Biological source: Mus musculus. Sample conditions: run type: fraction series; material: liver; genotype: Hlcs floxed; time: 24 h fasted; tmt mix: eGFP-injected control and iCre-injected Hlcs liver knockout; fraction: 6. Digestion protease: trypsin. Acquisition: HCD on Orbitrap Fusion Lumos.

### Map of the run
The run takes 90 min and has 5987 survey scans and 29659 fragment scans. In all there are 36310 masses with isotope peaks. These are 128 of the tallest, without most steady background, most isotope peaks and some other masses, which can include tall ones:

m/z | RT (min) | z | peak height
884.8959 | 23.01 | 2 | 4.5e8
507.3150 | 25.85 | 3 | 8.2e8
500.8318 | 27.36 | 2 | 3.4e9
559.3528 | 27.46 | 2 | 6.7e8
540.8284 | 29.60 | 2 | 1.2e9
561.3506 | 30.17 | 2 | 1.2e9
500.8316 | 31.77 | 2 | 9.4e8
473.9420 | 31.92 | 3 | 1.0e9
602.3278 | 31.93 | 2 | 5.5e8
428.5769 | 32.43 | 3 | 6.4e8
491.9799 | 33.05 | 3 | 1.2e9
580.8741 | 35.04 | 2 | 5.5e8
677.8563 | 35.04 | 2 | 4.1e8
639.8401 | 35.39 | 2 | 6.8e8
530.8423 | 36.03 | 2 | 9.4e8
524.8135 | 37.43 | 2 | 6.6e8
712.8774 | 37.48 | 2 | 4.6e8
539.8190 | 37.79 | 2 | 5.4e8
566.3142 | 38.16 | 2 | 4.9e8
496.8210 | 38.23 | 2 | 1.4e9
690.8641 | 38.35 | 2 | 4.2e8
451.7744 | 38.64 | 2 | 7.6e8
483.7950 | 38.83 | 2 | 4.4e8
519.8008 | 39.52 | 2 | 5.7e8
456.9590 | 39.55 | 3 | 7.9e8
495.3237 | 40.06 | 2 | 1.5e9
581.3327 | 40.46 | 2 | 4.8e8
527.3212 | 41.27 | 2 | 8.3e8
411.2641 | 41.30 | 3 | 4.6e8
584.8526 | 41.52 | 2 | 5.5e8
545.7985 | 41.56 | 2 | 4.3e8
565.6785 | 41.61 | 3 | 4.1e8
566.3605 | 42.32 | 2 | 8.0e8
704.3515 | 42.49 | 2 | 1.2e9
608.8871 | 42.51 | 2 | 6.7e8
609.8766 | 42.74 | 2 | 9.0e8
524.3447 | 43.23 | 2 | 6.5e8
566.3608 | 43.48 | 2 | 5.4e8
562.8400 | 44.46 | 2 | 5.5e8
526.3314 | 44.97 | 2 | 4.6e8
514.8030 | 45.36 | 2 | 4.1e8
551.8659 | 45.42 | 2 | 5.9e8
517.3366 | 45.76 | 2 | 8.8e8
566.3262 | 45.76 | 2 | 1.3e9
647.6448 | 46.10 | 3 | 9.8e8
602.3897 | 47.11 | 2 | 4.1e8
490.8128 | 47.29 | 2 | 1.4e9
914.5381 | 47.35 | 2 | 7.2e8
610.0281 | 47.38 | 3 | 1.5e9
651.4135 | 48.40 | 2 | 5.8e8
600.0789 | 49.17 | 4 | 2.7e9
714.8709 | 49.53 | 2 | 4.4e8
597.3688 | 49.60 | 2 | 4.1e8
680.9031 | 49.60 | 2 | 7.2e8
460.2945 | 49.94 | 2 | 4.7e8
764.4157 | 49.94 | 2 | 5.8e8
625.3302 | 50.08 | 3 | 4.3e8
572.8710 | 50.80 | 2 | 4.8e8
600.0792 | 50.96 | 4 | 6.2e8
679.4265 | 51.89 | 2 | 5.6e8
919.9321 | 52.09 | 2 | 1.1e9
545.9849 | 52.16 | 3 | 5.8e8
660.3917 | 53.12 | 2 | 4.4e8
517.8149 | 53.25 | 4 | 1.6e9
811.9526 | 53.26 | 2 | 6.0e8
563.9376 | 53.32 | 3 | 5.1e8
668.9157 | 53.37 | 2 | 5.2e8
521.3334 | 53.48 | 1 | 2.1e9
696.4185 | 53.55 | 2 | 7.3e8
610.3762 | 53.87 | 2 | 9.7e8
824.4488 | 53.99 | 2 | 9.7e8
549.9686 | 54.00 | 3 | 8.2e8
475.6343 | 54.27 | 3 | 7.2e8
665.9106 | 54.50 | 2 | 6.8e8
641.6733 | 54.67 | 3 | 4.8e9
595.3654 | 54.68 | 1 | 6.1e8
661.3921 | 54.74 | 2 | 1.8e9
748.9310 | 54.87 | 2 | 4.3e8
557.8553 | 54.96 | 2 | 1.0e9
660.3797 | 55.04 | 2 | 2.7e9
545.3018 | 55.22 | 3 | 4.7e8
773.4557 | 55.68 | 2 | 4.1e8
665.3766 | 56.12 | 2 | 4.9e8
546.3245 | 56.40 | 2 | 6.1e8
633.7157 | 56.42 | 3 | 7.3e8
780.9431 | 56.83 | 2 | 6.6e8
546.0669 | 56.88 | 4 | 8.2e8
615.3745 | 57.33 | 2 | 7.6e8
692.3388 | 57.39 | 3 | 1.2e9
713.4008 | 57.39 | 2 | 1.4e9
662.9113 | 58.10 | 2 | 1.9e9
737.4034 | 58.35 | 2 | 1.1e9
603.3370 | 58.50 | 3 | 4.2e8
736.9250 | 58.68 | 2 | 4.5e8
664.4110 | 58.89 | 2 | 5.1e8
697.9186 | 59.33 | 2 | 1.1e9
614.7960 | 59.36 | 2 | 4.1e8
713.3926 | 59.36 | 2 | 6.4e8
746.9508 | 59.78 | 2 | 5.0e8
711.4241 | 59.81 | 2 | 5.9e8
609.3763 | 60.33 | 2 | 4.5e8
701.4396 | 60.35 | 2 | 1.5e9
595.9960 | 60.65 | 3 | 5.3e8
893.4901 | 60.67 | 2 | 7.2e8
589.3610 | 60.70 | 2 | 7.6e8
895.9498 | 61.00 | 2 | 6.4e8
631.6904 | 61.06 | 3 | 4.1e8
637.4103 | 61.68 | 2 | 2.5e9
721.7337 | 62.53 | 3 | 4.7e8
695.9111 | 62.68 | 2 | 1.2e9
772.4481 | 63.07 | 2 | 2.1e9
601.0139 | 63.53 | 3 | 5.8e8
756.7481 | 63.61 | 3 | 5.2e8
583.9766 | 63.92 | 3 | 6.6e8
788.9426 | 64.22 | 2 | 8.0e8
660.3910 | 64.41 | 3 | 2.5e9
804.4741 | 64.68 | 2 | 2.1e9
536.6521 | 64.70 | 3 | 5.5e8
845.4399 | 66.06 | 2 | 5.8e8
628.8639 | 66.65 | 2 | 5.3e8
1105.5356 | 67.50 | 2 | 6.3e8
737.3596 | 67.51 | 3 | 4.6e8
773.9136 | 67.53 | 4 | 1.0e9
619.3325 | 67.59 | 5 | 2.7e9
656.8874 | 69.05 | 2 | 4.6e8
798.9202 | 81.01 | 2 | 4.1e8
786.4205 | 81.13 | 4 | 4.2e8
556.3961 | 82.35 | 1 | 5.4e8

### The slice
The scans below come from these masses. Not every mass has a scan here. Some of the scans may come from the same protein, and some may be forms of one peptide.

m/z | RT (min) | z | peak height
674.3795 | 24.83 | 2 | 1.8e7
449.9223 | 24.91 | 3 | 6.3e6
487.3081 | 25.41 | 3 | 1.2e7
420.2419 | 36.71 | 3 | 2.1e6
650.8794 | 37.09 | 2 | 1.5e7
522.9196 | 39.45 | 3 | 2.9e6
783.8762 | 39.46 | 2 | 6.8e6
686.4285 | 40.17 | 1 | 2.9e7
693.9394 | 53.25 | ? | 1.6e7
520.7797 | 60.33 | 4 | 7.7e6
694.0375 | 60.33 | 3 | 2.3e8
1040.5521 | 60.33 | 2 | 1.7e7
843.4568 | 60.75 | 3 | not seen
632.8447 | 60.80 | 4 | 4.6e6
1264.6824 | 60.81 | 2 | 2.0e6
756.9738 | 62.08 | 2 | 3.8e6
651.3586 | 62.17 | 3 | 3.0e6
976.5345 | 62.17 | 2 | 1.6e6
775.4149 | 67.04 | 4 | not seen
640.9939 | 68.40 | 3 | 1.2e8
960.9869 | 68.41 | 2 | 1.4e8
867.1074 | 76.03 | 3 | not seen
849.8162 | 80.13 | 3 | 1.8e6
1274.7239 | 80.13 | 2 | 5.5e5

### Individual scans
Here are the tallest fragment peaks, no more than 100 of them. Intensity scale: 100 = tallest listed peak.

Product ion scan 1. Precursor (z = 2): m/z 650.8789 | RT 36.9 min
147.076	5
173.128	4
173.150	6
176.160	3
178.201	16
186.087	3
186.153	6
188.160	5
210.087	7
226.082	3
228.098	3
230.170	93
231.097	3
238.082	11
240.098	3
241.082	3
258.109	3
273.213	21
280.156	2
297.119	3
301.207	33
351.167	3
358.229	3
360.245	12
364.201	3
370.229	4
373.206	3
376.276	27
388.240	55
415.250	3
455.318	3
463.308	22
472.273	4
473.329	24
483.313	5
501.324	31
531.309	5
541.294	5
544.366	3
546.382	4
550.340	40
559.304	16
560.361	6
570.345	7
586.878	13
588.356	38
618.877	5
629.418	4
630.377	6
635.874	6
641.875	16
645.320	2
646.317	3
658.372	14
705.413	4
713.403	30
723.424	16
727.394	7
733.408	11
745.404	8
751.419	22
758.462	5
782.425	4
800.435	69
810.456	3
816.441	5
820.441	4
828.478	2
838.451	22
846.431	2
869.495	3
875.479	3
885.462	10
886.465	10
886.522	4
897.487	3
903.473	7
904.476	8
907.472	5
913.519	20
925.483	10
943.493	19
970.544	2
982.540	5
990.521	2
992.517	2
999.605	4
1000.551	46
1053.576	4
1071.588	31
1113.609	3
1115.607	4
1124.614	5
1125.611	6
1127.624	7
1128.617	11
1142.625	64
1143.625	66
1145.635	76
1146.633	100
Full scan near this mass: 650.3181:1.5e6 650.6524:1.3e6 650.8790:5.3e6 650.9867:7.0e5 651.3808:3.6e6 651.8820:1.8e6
Top candidate: (tmt)-ASISYSSK(tmt), probability 0.99
Explained peaks:
  230.170 intact tag
  273.213 a1
  301.207 b1
  360.245 a2
  370.229 b2-H2O
  376.276 y1
  388.240 b2
  463.308 y2
  473.329 a3
  483.313 b3-H2O
  501.324 b3
  550.340 y3
  560.361 a4
  570.345 b4-H2O
  588.356 b4
  641.875 prec-H2O++
  713.403 y4
  723.424 a5
  733.408 b5-H2O
  751.419 b5
  782.425 y5-H2O
  800.435 y5
  810.456 a6
  820.441 b6-H2O
  838.451 b6
  897.487 a7
  907.472 b7-H2O
  913.519 y6
  925.483 b7
  982.540 y7-H2O
  1000.551 y7
Probably co-isolated: (tmt)-GQGSVSASITEGQQNEQ [z=3] - y1 147.076, b2 415.250, b3 472.273, b4 559.304, b5 658.372, b6 745.404, b7 816.441, b8 903.473

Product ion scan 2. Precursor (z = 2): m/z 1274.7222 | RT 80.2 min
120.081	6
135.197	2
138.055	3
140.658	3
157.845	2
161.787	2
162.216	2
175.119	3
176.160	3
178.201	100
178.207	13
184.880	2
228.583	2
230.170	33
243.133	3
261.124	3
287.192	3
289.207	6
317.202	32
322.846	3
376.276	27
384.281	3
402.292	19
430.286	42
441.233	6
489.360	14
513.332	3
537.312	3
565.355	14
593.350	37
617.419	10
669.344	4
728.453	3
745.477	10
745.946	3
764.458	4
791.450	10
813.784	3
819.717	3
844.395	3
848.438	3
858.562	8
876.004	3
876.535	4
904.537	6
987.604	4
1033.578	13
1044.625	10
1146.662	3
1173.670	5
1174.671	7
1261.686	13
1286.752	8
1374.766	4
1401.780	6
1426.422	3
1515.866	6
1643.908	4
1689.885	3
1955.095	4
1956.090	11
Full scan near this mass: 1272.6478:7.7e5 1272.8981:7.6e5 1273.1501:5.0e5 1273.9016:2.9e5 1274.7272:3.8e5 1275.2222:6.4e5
Top candidate: (tmt)-SIYPTLEIDIEGELQQLK(tmt) via the M+1 peak, probability 0.99
Explained peaks:
  230.170 intact tag
  243.133 internal-LE
  261.124 internal-YP
  289.207 a1
  317.202 b1
  376.276 y1
  402.292 a2
  430.286 b2
  441.233 internal-PTLE
  489.360 y2
  565.355 a3
  593.350 b3
  617.419 y3
  669.344 internal-PTLEID
  728.453 y4-NH3
  745.477 y4
  791.450 b5
  858.562 y5
  876.535 a6
  904.537 b6
  987.604 y6
  1033.578 b7
  1044.625 y7
  1146.662 b8
  1173.670 y8
  1174.671 y8 13C
  1261.686 b9
  1286.752 y9
  1374.766 b10
  1401.780 y10
  1643.908 y12
  1689.885 b13
  1955.095 y15
  1956.090 y15 13C

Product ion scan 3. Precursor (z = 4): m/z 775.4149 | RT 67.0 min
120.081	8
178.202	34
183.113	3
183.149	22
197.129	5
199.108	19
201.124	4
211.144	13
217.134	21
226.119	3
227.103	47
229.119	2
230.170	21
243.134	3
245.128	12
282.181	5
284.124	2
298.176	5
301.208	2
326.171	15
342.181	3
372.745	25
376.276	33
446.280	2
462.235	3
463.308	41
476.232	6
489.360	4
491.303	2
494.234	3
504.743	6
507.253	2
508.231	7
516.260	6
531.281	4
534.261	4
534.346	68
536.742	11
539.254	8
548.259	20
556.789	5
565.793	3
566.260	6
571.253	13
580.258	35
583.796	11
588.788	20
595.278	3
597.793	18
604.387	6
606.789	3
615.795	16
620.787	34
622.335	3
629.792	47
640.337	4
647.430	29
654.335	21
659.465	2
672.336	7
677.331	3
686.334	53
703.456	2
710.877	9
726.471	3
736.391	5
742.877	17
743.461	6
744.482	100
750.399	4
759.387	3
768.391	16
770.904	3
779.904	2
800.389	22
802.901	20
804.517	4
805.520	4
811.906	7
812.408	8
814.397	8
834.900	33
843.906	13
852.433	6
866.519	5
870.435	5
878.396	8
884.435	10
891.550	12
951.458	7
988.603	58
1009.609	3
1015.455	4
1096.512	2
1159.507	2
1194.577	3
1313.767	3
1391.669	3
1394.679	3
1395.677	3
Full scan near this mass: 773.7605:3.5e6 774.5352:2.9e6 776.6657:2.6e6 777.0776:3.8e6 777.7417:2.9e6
Top candidate: (tmt)-AM(ox)M(ox)PGEHGSVLIDSVPEVPFPLASK(tmt), probability 0.99
Explained peaks:
  120.081 Imm-F
  183.149 internal-PL-CO
  197.129 internal-VP
  199.108 internal-PE-CO
  201.124 internal-ID-CO
  211.144 internal-PL
  217.134 internal-PF-CO
  227.103 internal-PE
  229.119 internal-ID
  230.170 intact tag
  245.128 internal-PF
  282.181 internal-PLA
  284.124 internal-PGE
  301.208 b1
  326.171 internal-VPE
  342.181 internal-PFP
  372.745 y5++
  376.276 y1
  446.280 y6++
  463.308 y2
  508.231 b7++
  531.281 b3-CH4SO
  534.346 y3
  536.742 b8++
  571.253 b9-H2O++
  580.258 b9++
  595.278 b3
  620.787 b10-H2O++
  629.792 b10++
  647.430 y4
  677.331 b11-H2O++
  686.334 b11++
  726.471 y5-H2O
  742.877 b12++
  744.482 y5
  800.389 b13++
  814.397 b6-CH4SO
  834.900 b14-H2O++
  843.906 b14++
  878.396 b6
  884.435 b15-H2O++
  891.550 y6
  951.458 b7-CH4SO
  988.603 y7
  1015.455 b7
  1159.507 b9
  1194.577 b10-CH4SO
  1313.767 y10

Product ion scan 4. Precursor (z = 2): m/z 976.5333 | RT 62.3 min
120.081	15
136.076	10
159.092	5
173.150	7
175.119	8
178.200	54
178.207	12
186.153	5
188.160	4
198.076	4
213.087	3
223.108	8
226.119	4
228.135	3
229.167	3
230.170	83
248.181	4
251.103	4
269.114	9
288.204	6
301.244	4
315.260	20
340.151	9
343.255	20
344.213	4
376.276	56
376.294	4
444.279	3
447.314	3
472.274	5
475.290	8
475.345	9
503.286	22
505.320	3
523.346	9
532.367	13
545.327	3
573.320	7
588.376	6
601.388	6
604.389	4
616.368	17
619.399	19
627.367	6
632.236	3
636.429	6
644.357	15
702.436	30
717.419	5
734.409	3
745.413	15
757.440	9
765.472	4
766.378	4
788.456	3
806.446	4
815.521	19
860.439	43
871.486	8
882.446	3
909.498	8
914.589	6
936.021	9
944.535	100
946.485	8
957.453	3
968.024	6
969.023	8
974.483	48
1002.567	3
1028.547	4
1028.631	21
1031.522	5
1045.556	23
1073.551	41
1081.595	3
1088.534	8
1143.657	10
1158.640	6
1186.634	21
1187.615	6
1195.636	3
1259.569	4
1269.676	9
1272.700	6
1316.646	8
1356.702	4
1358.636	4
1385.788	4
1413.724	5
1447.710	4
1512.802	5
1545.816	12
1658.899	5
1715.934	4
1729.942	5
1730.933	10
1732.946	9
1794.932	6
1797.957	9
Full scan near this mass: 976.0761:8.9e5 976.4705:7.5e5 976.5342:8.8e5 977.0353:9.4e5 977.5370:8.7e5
Top candidate: (tmt)-IC(cam)LEDNVLM(ox)SGVK(tmt), probability 0.99
Explained peaks:
  230.170 intact tag
  315.260 a1
  343.255 b1
  376.276 y1
  475.290 a2
  475.345 y2
  503.286 b2
  532.367 y3
  588.376 a3
  601.388 y4-H2O
  616.368 b3
  619.399 y4
  702.436 y5-CH4SO
  717.419 a4
  745.413 b4
  815.521 y6-CH4SO
  860.439 b5
  914.589 y7-CH4SO
  944.535 prec-CH4SO++
  946.485 a6
  957.453 b6-NH3
  968.024 prec-NH3++
  974.483 b6
  1028.631 y8-CH4SO
  1045.556 a7
  1073.551 b7
  1143.657 y9-CH4SO
  1158.640 a8
  1186.634 b8
  1269.676 b9-CH4SO
  1272.700 y10-CH4SO
  1316.646 b9-NH3
  1356.702 b10-CH4SO
  1385.788 y11-CH4SO
  1413.724 b11-CH4SO
  1512.802 b12-CH4SO
  1545.816 y12-CH4SO

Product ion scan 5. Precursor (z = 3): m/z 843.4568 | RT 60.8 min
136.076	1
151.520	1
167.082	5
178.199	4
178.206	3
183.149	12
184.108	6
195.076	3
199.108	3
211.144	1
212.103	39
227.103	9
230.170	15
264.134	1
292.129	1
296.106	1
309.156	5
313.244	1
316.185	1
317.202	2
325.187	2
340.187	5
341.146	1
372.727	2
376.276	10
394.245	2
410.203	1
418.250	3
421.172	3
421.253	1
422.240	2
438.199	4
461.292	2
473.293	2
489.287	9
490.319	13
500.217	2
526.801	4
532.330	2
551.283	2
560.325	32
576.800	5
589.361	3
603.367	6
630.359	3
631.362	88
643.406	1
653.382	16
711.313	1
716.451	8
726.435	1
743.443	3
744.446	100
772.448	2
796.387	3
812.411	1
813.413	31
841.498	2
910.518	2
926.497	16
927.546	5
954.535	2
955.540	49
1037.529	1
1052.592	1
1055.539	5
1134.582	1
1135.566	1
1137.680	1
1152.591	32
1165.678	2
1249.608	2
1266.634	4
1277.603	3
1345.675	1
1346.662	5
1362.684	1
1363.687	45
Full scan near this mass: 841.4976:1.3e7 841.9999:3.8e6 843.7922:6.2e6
Top candidate: (tmt)-STAAALPNPIPNPEIC(cam)YNK(tmt), probability 0.99
Explained peaks:
  136.076 Imm-Y
  183.149 internal-LP-CO
  184.108 internal-PN-CO
  199.108 internal-PE-CO
  211.144 internal-LP
  212.103 internal-PN
  227.103 internal-PE
  230.170 intact tag
  309.156 internal-PNP
  317.202 b1
  325.187 internal-LPN
  340.187 internal-PEI
  341.146 internal-NPE
  376.276 y1
  418.250 b2
  422.240 internal-LPNP
  438.199 internal-PNPE
  461.292 a3
  473.293 y2-NH3
  489.287 b3
  490.319 y2
  500.217 internal-PEIC(cam)
  532.330 a4
  551.283 internal-PNPEI
  560.325 b4
  576.800 y7++
  603.367 a5
  631.362 b5
  653.382 y3
  711.313 internal-PNPEIC(cam)
  716.451 a6
  726.435 b6-H2O
  744.446 b6
  796.387 y4-NH3
  813.413 y4
  841.498 b7
  926.497 y5
  927.546 a8
  955.540 b8
  1037.529 y6-H2O
  1052.592 b9
  1055.539 y6
  1134.582 y7-H2O
  1135.566 y7-NH3
  1137.680 a10
  1152.591 y7
  1165.678 b10
  1249.608 y8-NH3
  1266.634 y8
  1345.675 y9-H2O
  1346.662 y9-NH3
  1363.687 y9

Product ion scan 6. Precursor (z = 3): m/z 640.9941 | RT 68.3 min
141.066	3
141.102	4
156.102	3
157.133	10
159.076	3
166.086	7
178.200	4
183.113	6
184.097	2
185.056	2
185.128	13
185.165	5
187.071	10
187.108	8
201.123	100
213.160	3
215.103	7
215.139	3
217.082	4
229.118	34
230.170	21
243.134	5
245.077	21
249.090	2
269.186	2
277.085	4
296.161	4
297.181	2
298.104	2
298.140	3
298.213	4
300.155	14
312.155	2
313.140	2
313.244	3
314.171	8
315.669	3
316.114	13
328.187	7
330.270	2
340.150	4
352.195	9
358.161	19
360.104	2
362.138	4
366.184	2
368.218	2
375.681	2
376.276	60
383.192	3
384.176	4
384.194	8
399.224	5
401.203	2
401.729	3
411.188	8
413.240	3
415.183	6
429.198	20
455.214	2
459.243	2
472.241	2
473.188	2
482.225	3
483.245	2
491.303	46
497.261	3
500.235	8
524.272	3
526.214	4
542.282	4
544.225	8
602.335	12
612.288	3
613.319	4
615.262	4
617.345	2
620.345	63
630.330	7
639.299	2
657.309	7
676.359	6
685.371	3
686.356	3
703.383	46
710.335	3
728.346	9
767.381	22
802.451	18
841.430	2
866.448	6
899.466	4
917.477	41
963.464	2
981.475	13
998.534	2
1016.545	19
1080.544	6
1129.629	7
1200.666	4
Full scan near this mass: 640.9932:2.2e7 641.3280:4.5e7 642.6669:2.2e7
Top candidate: DLADELALVDVM(ox)EDK(tmt), probability 0.99
Explained peaks:
  157.133 internal-LA-CO
  159.076 internal-AD-CO
  185.128 internal-LA
  185.165 internal-LV-CO
  187.071 internal-AD
  187.108 internal-VD-CO
  201.123 a2
  213.160 internal-LV
  215.103 internal-VD
  215.139 internal-EL-CO
  217.082 internal-DE-CO
  229.118 b2
  230.170 intact tag
  243.134 internal-EL
  245.077 internal-DE
  249.090 internal-M(ox)E-CO
  277.085 internal-M(ox)E
  296.161 internal-ELA-H2O
  298.104 internal-ADE-H2O
  298.213 internal-LAL
  300.155 b3
  314.171 internal-ELA
  316.114 internal-ADE
  328.187 internal-LVD
  340.150 internal-DEL-H2O
  352.195 y4-CH4SO++
  358.161 internal-DEL
  362.138 internal-DVM(ox)
  375.681 y4-NH3++
  376.276 y1
  384.194 y4++
  399.224 internal-ALVD
  415.183 b4
  429.198 internal-LADE
  491.303 y2
  526.214 b5-H2O
  544.225 b5
  602.335 y3-H2O
  620.345 y3
  639.299 b6-H2O
  657.309 b6
  703.383 y4-CH4SO
  710.335 b7-H2O
  728.346 b7
  767.381 y4
  802.451 y5-CH4SO
  841.430 b8
  866.448 y5
  917.477 y6-CH4SO
  963.464 y6-H2O
  981.475 y6
  1016.545 y7-CH4SO
  1080.544 y7
  1129.629 y8-CH4SO
  1200.666 y9-CH4SO

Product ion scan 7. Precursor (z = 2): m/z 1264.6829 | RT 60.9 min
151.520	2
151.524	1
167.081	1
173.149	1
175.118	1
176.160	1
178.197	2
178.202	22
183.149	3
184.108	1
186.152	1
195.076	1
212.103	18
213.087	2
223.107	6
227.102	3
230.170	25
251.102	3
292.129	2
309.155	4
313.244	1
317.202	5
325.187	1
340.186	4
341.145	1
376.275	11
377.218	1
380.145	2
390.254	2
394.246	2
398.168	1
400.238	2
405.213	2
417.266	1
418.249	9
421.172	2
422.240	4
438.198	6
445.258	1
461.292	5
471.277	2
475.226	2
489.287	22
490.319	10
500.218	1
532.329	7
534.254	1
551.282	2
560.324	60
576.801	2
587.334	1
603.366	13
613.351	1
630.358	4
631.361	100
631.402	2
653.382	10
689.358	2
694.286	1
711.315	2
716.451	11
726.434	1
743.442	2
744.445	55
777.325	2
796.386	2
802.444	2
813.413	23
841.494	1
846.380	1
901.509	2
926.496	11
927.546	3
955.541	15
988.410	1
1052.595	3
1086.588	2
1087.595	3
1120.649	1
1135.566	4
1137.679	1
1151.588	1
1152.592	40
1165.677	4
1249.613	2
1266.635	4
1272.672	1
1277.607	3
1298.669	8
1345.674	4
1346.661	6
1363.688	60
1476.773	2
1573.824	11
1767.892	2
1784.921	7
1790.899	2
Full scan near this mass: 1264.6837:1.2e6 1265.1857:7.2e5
The same neutral mass as scan 5, in a different charge state and at about the same time. Recurring here: that scan's y1, y2, y3, y4, y5, y7, y8 and y9.
Top candidate: (tmt)-STAAALPNPIPNPEIC(cam)YNK(tmt), probability 0.99
Explained peaks:
  184.108 internal-PN-CO
  212.103 internal-PN
  227.102 internal-PE
  230.170 intact tag
  309.155 internal-PNP
  317.202 b1
  325.187 internal-LPN
  340.186 internal-PEI
  341.145 internal-NPE
  376.275 y1
  390.254 a2
  400.238 b2-H2O
  418.249 b2
  422.240 internal-LPNP
  438.198 internal-PNPE
  461.292 a3
  471.277 b3-H2O
  489.287 b3
  490.319 y2
  500.218 internal-PEIC(cam)
  532.329 a4
  551.282 internal-PNPEI
  560.324 b4
  603.366 a5
  613.351 b5-H2O
  631.361 b5
  653.382 y3
  711.315 internal-PNPEIC(cam)
  716.451 a6
  726.434 b6-H2O
  744.445 b6
  777.325 internal-PEIC(cam)YN
  796.386 y4-NH3
  813.413 y4
  841.494 b7
  926.496 y5
  927.546 a8
  955.541 b8
  1052.595 b9
  1135.566 y7-NH3
  1137.679 a10
  1152.592 y7
  1165.677 b10
  1249.613 y8-NH3
  1266.635 y8
  1345.674 y9-H2O
  1346.661 y9-NH3
  1363.688 y9
  1476.773 y10
  1573.824 y11
  1767.892 y13-NH3
  1784.921 y13

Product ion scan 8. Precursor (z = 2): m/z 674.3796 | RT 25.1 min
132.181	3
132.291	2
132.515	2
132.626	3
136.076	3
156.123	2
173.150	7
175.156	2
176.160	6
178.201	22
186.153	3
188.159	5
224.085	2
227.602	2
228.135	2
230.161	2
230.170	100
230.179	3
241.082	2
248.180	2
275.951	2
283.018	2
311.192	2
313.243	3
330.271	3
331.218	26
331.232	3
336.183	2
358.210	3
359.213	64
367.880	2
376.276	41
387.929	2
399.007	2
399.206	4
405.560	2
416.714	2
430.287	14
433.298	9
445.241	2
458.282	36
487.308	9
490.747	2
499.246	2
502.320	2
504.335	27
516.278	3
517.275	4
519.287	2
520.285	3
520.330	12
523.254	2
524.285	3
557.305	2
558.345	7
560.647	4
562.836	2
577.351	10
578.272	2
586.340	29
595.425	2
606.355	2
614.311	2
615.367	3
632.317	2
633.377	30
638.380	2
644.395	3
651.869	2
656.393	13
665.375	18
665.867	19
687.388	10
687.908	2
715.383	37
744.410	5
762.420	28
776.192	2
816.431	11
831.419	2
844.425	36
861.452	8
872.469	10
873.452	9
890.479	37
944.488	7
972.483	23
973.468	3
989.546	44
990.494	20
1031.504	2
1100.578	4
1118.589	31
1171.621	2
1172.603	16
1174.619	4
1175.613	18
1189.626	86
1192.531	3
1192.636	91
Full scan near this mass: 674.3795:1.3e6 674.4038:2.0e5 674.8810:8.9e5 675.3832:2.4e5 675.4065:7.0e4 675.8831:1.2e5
Top candidate: (tmt)-EVQEEQK(tmt), probability 0.99
Explained peaks:
  228.135 internal-VQ
  230.170 intact tag
  331.218 a1
  359.213 b1
  376.276 y1
  430.287 a2
  458.282 b2
  487.308 y2-NH3
  504.335 y2
  558.345 a3
  586.340 b3
  615.367 y3-H2O
  633.377 y3
  665.375 prec-H2O++
  665.867 prec-NH3++
  687.388 a4
  715.383 b4
  744.410 y4-H2O
  762.420 y4
  816.431 a5
  844.425 b5
  872.469 y5-H2O
  873.452 y5-NH3
  890.479 y5
  944.488 a6
  972.483 b6
  989.546 y6

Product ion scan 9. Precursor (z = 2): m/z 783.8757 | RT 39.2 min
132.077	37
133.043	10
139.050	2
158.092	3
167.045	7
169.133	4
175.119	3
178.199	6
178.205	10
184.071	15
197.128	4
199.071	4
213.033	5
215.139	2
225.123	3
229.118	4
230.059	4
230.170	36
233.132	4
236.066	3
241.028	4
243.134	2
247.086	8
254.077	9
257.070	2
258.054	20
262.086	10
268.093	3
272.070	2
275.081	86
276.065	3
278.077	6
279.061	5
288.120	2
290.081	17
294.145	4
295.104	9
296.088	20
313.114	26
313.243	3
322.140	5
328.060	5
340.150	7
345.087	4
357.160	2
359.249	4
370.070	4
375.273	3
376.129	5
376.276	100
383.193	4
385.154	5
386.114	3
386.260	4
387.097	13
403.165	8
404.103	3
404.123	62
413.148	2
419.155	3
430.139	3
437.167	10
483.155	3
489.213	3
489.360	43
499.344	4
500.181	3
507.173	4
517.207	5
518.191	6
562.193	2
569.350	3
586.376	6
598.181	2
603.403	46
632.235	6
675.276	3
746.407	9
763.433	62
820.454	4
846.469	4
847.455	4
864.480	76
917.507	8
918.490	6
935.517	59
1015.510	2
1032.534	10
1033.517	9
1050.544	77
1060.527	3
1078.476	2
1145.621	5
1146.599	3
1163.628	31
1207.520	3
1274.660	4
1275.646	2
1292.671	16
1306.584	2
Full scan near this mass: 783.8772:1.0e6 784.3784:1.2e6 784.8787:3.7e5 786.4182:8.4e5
Top candidate: NC(cam)ELDATC(cam)NIK(tmt), probability 0.99
Explained peaks:
  133.043 Imm-C(cam)
  215.139 internal-EL-CO
  225.123 internal-EL-H2O
  229.118 internal-LD
  230.170 intact tag
  243.134 internal-EL
  247.086 a2
  257.070 b2-H2O
  258.054 b2-NH3
  262.086 internal-TC(cam)
  272.070 internal-C(cam)E-H2O
  275.081 b2
  288.120 internal-DAT
  290.081 internal-C(cam)E
  359.249 y1-NH3
  376.129 a3
  376.276 y1
  385.154 internal-C(cam)EL-H2O
  386.114 b3-H2O
  387.097 b3-NH3
  403.165 internal-C(cam)EL
  404.123 b3
  489.213 a4
  489.360 y2
  500.181 b4-NH3
  517.207 b4
  518.191 internal-C(cam)ELD
  586.376 y3-NH3
  603.403 y3
  632.235 b5
  746.407 y4-NH3
  763.433 y4
  846.469 y5-H2O
  847.455 y5-NH3
  864.480 y5
  917.507 y6-H2O
  918.490 y6-NH3
  935.517 y6
  1032.534 y7-H2O
  1033.517 y7-NH3
  1050.544 y7
  1145.621 y8-H2O
  1146.599 y8-NH3
  1163.628 y8
  1274.660 y9-H2O
  1275.646 y9-NH3
  1292.671 y9

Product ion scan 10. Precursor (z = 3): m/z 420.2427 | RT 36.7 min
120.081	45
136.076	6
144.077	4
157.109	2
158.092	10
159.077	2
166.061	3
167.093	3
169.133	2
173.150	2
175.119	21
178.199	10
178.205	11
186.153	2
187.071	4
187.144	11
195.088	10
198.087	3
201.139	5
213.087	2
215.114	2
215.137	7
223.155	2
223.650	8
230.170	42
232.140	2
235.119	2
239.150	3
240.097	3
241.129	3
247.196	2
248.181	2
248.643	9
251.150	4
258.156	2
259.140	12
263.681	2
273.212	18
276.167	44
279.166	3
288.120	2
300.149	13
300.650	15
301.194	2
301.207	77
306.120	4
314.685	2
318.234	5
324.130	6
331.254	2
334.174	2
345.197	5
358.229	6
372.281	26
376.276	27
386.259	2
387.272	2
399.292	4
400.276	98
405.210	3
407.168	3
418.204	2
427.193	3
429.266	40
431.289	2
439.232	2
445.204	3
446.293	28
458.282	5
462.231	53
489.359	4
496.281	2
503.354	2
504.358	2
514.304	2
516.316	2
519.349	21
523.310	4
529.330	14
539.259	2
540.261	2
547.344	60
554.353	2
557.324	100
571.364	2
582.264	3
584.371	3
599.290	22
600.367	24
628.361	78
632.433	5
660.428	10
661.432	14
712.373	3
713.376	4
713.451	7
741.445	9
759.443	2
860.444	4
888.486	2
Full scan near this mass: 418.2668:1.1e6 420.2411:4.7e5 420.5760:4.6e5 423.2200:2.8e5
Top candidate: (tmt)-AVFLHGETR, probability 0.99
Explained peaks:
  120.081 Imm-F
  157.109 y1-H2O
  158.092 y1-NH3
  159.077 internal-GE-CO
  167.093 internal-HG-CO
  175.119 y1
  187.071 internal-GE
  195.088 internal-HG
  223.155 internal-LH-CO
  230.170 intact tag
  251.150 internal-LH
  258.156 y2-H2O
  259.140 y2-NH3
  273.212 a1
  276.167 y2
  288.120 internal-GET
  300.149 y5++
  301.207 b1
  306.120 internal-HGE-H2O
  324.130 internal-HGE
  372.281 a2
  400.276 b2
  405.210 y3
  445.204 y4-NH3
  462.231 y4
  519.349 a3
  529.330 b3-H2O
  547.344 b3
  582.264 y5-NH3
  599.290 y5
  632.433 a4
  660.428 b4
  712.373 y6

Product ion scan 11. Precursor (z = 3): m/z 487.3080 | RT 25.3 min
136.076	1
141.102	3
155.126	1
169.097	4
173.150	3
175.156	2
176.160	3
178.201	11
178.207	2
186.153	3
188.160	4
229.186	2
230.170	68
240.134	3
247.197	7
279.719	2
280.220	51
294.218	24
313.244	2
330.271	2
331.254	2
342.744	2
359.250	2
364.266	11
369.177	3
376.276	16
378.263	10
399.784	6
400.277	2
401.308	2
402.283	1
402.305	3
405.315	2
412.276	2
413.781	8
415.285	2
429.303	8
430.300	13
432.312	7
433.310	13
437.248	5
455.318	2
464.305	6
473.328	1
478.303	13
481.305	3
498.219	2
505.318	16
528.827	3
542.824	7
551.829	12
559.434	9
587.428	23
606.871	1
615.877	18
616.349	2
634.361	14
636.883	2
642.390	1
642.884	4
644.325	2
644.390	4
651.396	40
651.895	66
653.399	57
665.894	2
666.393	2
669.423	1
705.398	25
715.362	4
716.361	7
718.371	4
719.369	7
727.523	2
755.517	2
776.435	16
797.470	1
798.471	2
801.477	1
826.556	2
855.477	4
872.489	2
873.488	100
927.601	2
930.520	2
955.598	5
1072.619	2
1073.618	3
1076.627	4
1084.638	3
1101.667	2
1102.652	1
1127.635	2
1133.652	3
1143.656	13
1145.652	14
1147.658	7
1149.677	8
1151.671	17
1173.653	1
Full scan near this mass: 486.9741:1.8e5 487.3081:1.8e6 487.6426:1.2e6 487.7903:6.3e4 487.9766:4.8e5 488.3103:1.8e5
Top candidate: (tmt)-K(tmt)PAAEEK(tmt), probability 0.99
Explained peaks:
  230.170 intact tag
  240.134 internal-PAA
  294.218 b1++
  342.744 b2++
  359.250 y1-NH3
  369.177 internal-PAAE
  376.276 y1
  378.263 b3++
  413.781 b4++
  437.248 y6++
  478.303 b5++
  481.305 prec-H2O+++
  498.219 internal-PAAEE
  505.318 y2
  542.824 b6++
  559.434 a1
  587.428 b1
  616.349 y3-H2O
  634.361 y3
  705.398 y4
  727.523 a3
  755.517 b3
  776.435 y5
  826.556 b4
  855.477 y6-H2O
  873.488 y6
  927.601 a5
  955.598 b5
  1084.638 b6

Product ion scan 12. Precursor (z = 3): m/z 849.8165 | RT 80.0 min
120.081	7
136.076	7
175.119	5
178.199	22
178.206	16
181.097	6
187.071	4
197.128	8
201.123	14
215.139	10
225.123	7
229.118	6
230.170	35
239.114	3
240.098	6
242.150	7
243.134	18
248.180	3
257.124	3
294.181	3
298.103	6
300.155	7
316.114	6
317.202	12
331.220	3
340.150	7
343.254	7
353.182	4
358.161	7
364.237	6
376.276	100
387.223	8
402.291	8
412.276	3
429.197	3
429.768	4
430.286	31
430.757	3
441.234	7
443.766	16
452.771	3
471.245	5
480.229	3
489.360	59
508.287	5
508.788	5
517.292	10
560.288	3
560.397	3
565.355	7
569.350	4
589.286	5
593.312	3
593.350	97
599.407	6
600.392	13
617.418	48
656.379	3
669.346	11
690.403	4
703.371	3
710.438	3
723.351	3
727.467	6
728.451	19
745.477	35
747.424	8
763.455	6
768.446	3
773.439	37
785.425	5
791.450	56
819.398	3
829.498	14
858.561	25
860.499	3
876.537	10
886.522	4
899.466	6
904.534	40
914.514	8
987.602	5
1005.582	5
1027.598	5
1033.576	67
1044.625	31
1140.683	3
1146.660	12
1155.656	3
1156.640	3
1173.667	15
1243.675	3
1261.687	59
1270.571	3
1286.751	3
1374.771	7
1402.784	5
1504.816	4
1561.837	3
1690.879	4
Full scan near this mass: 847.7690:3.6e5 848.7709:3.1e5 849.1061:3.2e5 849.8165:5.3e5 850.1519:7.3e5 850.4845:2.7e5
Top candidate: (tmt)-SIYPTLEIDIEGELQQLK(tmt), probability 0.99
Explained peaks:
  136.076 Imm-Y
  187.071 internal-EG
  197.128 internal-TL-H2O
  201.123 internal-ID-CO
  215.139 internal-TL
  225.123 internal-LE-H2O
  229.118 internal-ID
  230.170 intact tag
  242.150 internal-LQ
  243.134 internal-LE
  257.124 internal-QQ
  298.103 internal-EGE-H2O
  300.155 internal-IEG
  316.114 internal-EGE
  317.202 b1
  340.150 internal-EID-H2O
  358.161 internal-EID
  376.276 y1
  402.291 a2
  412.276 b2-H2O
  429.197 internal-IEGE
  430.286 b2
  441.234 internal-PTLE
  471.245 internal-LEID
  489.360 y2
  565.355 a3
  593.350 b3
  599.407 y3-H2O
  600.392 y3-NH3
  617.418 y3
  669.346 internal-PTLEID
  690.403 b4
  727.467 y4-H2O
  728.451 y4-NH3
  745.477 y4
  763.455 a5
  773.439 b5-H2O
  791.450 b5
  858.561 y5
  876.537 a6
  886.522 b6-H2O
  904.534 b6
  987.602 y6
  1005.582 a7
  1027.598 y7-NH3
  1033.576 b7
  1044.625 y7
  1146.660 b8
  1155.656 y8-H2O
  1156.640 y8-NH3
  1173.667 y8
  1243.675 b9-H2O
  1261.687 b9
  1286.751 y9
  1374.771 b10

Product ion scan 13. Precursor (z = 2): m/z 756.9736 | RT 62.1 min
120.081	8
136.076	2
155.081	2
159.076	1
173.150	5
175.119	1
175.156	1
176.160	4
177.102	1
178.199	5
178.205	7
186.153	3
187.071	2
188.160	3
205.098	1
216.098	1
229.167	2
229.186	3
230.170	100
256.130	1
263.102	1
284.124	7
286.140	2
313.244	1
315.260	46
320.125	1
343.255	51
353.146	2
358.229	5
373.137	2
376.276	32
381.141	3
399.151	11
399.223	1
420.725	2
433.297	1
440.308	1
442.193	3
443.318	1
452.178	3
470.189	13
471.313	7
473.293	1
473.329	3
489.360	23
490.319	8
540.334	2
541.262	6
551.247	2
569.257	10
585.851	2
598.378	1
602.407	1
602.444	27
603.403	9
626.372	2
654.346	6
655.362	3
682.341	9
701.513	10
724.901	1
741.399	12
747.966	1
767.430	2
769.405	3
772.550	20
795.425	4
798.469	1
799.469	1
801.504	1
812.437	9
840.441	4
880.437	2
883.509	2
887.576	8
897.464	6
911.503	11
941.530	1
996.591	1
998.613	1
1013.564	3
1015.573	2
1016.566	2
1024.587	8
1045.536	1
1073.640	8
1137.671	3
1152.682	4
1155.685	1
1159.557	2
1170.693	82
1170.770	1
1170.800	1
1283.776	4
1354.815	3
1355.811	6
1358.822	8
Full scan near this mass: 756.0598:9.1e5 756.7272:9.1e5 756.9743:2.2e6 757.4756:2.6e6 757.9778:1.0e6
Top candidate: (tmt)-IPGEDAVLLK(tmt), probability 0.99
Explained peaks:
  155.081 internal-PG
  159.076 internal-GE-CO
  187.071 internal-GE
  230.170 intact tag
  284.124 internal-PGE
  286.140 internal-DAV
  315.260 a1
  343.255 b1
  373.137 internal-GEDA
  376.276 y1
  399.151 internal-PGED
  399.223 internal-DAVL
  440.308 b2
  470.189 internal-PGEDA
  489.360 y2
  569.257 internal-PGEDAV
  585.851 y9++
  598.378 a4
  602.444 y3
  626.372 b4
  701.513 y4
  741.399 b5
  747.966 prec-H2O++
  772.550 y5
  812.437 b6
  883.509 a7
  887.576 y6
  911.503 b7
  996.591 a8
  998.613 y7-H2O
  1024.587 b8
  1073.640 y8
  1137.671 b9
  1152.682 y9-H2O
  1170.693 y9

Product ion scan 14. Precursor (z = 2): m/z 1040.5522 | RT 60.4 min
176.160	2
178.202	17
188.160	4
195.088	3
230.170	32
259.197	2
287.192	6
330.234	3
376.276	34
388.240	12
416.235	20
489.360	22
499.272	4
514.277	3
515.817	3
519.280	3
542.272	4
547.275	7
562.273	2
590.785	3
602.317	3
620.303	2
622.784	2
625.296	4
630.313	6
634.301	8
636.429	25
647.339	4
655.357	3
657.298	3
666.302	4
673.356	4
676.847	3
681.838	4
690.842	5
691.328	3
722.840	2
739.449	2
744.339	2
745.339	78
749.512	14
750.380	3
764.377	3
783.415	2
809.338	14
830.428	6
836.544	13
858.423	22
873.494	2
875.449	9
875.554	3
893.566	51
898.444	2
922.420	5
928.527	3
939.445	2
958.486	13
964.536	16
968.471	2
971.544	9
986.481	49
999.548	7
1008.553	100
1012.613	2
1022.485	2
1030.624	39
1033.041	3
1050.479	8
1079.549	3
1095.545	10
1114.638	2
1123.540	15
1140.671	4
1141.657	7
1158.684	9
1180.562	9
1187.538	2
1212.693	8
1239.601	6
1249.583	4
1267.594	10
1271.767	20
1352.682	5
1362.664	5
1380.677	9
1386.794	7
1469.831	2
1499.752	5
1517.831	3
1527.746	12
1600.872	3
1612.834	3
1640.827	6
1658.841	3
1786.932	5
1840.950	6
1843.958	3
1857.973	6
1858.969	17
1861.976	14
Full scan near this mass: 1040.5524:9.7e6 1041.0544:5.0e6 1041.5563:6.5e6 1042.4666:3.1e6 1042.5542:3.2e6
Top candidate: (tmt)-GEMM(ox)DLQHGSLFLK(tmt), probability 0.90; or (tmt)-GEM(ox)MDLQHGSLFLK(tmt), probability 0.10
The doubt is over which residue is modified.
Explained peaks, assuming the first:
  230.170 intact tag
  259.197 a1
  287.192 b1
  376.276 y1
  388.240 a2
  416.235 b2
  489.360 y2
  515.817 y7++
  519.280 a3
  547.275 b3
  622.784 b9++
  630.313 b4-CH4SO
  636.429 y3
  657.298 b10-H2O++
  666.302 b10++
  722.840 b11++
  745.339 b5-CH4SO
  749.512 y4
  809.338 b5
  836.544 y5
  858.423 b6-CH4SO
  875.554 y6-H2O
  893.566 y6
  922.420 b6
  986.481 b7-CH4SO
  1008.553 prec-CH4SO++
  1012.613 y7-H2O
  1022.485 a7
  1030.624 y7
  1050.479 b7
  1123.540 b8-CH4SO
  1140.671 y8-H2O
  1141.657 y8-NH3
  1158.684 y8
  1180.562 b9-CH4SO
  1187.538 b8
  1267.594 b10-CH4SO
  1271.767 y9
  1380.677 b11-CH4SO
  1386.794 y10
  1469.831 y11-CH4SO
  1527.746 b12-CH4SO
  1600.872 y12-CH4SO
  1640.827 b13-CH4SO

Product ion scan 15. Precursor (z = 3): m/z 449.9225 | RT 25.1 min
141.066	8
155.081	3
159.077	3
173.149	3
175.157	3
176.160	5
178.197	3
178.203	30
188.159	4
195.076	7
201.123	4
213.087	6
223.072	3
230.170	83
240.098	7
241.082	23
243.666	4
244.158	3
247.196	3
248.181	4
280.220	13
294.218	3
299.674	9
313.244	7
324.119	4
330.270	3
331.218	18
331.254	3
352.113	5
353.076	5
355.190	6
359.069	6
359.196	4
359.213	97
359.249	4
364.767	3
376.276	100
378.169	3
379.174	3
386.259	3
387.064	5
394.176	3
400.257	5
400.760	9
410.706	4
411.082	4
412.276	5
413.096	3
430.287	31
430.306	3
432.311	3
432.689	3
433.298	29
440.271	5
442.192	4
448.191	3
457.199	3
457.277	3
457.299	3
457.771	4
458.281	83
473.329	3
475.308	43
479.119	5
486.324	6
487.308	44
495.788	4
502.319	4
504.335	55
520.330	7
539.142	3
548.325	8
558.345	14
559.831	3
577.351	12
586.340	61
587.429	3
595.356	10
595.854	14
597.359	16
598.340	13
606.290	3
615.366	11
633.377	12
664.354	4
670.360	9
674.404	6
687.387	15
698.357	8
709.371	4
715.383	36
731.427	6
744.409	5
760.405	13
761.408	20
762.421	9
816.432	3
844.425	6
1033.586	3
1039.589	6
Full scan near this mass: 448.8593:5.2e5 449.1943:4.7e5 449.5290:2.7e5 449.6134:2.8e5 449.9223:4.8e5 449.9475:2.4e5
The same neutral mass as scan 8, at another charge and at about the same time. The peaks in common include that scan's b2, b3, b4, b5, y1, y2, y3 and y4.
Top candidate: (tmt)-EVQEEQK(tmt), probability 0.99
Explained peaks:
  230.170 intact tag
  244.158 y2-NH3++
  331.218 a1
  359.213 b1
  359.249 y1-NH3
  376.276 y1
  430.287 a2
  440.271 b2-H2O
  458.281 b2
  486.324 y2-H2O
  487.308 y2-NH3
  504.335 y2
  558.345 a3
  586.340 b3
  615.366 y3-H2O
  633.377 y3
  687.387 a4
  698.357 b4-NH3
  715.383 b4
  744.409 y4-H2O
  762.421 y4
  816.432 a5
  844.425 b5

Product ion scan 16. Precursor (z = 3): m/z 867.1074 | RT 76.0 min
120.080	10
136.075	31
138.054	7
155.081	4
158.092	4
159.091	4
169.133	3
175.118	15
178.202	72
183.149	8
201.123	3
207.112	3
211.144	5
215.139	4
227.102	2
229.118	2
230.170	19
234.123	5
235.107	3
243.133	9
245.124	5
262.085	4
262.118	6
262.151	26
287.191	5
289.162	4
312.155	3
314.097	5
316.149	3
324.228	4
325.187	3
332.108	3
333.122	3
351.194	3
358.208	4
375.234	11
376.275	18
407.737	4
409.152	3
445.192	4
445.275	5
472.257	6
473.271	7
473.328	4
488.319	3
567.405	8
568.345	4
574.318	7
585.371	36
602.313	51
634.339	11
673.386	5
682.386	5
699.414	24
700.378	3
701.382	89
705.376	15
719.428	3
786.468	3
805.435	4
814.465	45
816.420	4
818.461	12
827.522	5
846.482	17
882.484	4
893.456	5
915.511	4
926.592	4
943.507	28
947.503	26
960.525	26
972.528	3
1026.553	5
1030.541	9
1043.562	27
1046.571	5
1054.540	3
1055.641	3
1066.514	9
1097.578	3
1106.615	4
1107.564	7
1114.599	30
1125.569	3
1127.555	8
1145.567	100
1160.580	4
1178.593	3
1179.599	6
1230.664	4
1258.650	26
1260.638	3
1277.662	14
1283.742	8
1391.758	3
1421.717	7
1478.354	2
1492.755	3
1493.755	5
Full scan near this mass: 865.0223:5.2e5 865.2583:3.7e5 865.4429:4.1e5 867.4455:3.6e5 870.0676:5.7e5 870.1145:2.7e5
Top candidate: (tmt)-GWEVLESDLYAM(ox)NFNPIISR, probability 0.99
Explained peaks:
  120.080 Imm-F
  136.075 Imm-Y
  158.092 y1-NH3
  159.091 Imm-W
  175.118 y1
  183.149 internal-PI-CO
  201.123 internal-IS
  207.112 internal-YA-CO
  211.144 internal-PI
  215.139 internal-LE-CO
  229.118 internal-EV
  230.170 intact tag
  234.123 internal-NF-CO
  235.107 internal-YA
  243.133 internal-LE
  245.124 y2-NH3
  262.085 internal-M(ox)N
  262.118 internal-NF
  262.151 y2
  287.191 b1
  314.097 internal-ESD-H2O
  316.149 internal-SDL
  324.228 internal-PII
  325.187 internal-NPI
  332.108 internal-ESD
  333.122 internal-AM(ox)N
  358.208 y3-NH3
  375.234 y3
  409.152 internal-M(ox)NF
  445.192 internal-LESD
  445.275 a2
  472.257 y8-NH3++
  473.271 b2
  488.319 y4
  568.345 y5-NH3
  574.318 a3
  585.371 y5
  602.313 b3
  673.386 a4
  682.386 y6-NH3
  699.414 y6
  701.382 b4
  786.468 a5
  814.465 b5
  846.482 y7
  915.511 a6
  943.507 b6
  960.525 y8
  1030.541 b7
  1043.562 y9-CH4SO
  1107.564 y9
  1114.599 y10-CH4SO
  1127.555 b8-H2O
  1145.567 b8
  1160.580 y10-H2O
  1178.593 y10
  1258.650 b9
  1277.662 y11-CH4SO
  1421.717 b10
  1492.755 b11

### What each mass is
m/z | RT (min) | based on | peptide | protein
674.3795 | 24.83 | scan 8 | (tmt)-EVQEEQK(tmt) | Nqo1
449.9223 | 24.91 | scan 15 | (tmt)-EVQEEQK(tmt) | Nqo1
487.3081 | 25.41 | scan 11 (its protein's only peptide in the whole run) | (tmt)-K(tmt)PAAEEK(tmt) | Mob2 (rests on one peptide)
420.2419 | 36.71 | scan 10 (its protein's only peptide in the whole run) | (tmt)-AVFLHGETR | Rpp30 (rests on one peptide)
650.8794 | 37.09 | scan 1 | (tmt)-ASISYSSK(tmt) | F9
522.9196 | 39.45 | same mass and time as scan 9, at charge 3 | NC(cam)ELDATC(cam)NIK(tmt) | F9
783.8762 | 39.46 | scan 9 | NC(cam)ELDATC(cam)NIK(tmt) | F9
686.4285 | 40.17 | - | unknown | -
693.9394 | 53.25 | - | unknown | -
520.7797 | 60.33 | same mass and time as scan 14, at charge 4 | (tmt)-GEMM(ox)DLQHGSLFLK(tmt) (site uncertain) | Ldha
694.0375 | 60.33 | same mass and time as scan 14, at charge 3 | (tmt)-GEMM(ox)DLQHGSLFLK(tmt) (site uncertain) | Ldha
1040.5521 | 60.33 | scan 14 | (tmt)-GEMM(ox)DLQHGSLFLK(tmt) (site uncertain) | Ldha
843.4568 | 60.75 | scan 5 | (tmt)-STAAALPNPIPNPEIC(cam)YNK(tmt) | Aldh1b1
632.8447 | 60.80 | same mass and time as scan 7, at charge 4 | (tmt)-STAAALPNPIPNPEIC(cam)YNK(tmt) | Aldh1b1
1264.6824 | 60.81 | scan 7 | (tmt)-STAAALPNPIPNPEIC(cam)YNK(tmt) | Aldh1b1
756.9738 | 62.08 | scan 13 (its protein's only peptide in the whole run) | (tmt)-IPGEDAVLLK(tmt) | Abcc3 (rests on one peptide)
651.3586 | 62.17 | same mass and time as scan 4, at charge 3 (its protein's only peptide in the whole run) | (tmt)-IC(cam)LEDNVLM(ox)SGVK(tmt) | Fam3c (rests on one peptide)
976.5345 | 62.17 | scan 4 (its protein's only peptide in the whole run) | (tmt)-IC(cam)LEDNVLM(ox)SGVK(tmt) | Fam3c (rests on one peptide)
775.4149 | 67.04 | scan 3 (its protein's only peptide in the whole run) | (tmt)-AM(ox)M(ox)PGEHGSVLIDSVPEVPFPLASK(tmt) | Zhx3 (rests on one peptide)
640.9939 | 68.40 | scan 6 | DLADELALVDVM(ox)EDK(tmt) | Ldha
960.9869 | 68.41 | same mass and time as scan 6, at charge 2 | DLADELALVDVM(ox)EDK(tmt) | Ldha
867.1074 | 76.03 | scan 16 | (tmt)-GWEVLESDLYAM(ox)NFNPIISR | Nqo1
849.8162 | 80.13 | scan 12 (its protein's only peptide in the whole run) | (tmt)-SIYPTLEIDIEGELQQLK(tmt) | Adss2 (rests on one peptide)
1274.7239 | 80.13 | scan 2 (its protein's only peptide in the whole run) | (tmt)-SIYPTLEIDIEGELQQLK(tmt) via the M+1 peak | Adss2 (rests on one peptide)

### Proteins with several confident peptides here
- Scans 1 and 9: 2 peptides of Coagulation factor IX (F9, P16294). These scans cover residues 127-137 and 181-188 of its 471 residues.
- Scans 6 and 14: 2 peptides of L-lactate dehydrogenase A chain (Ldha, P06151). These scans cover residues 43-57 and 60-73 of its 332 residues.
- Scans 8, 15 and 16: 2 peptides of NAD(P)H dehydrogenase [quinone] 1 (Nqo1, Q64669). These scans cover residues 34-53 and 242-248 of its 274 residues.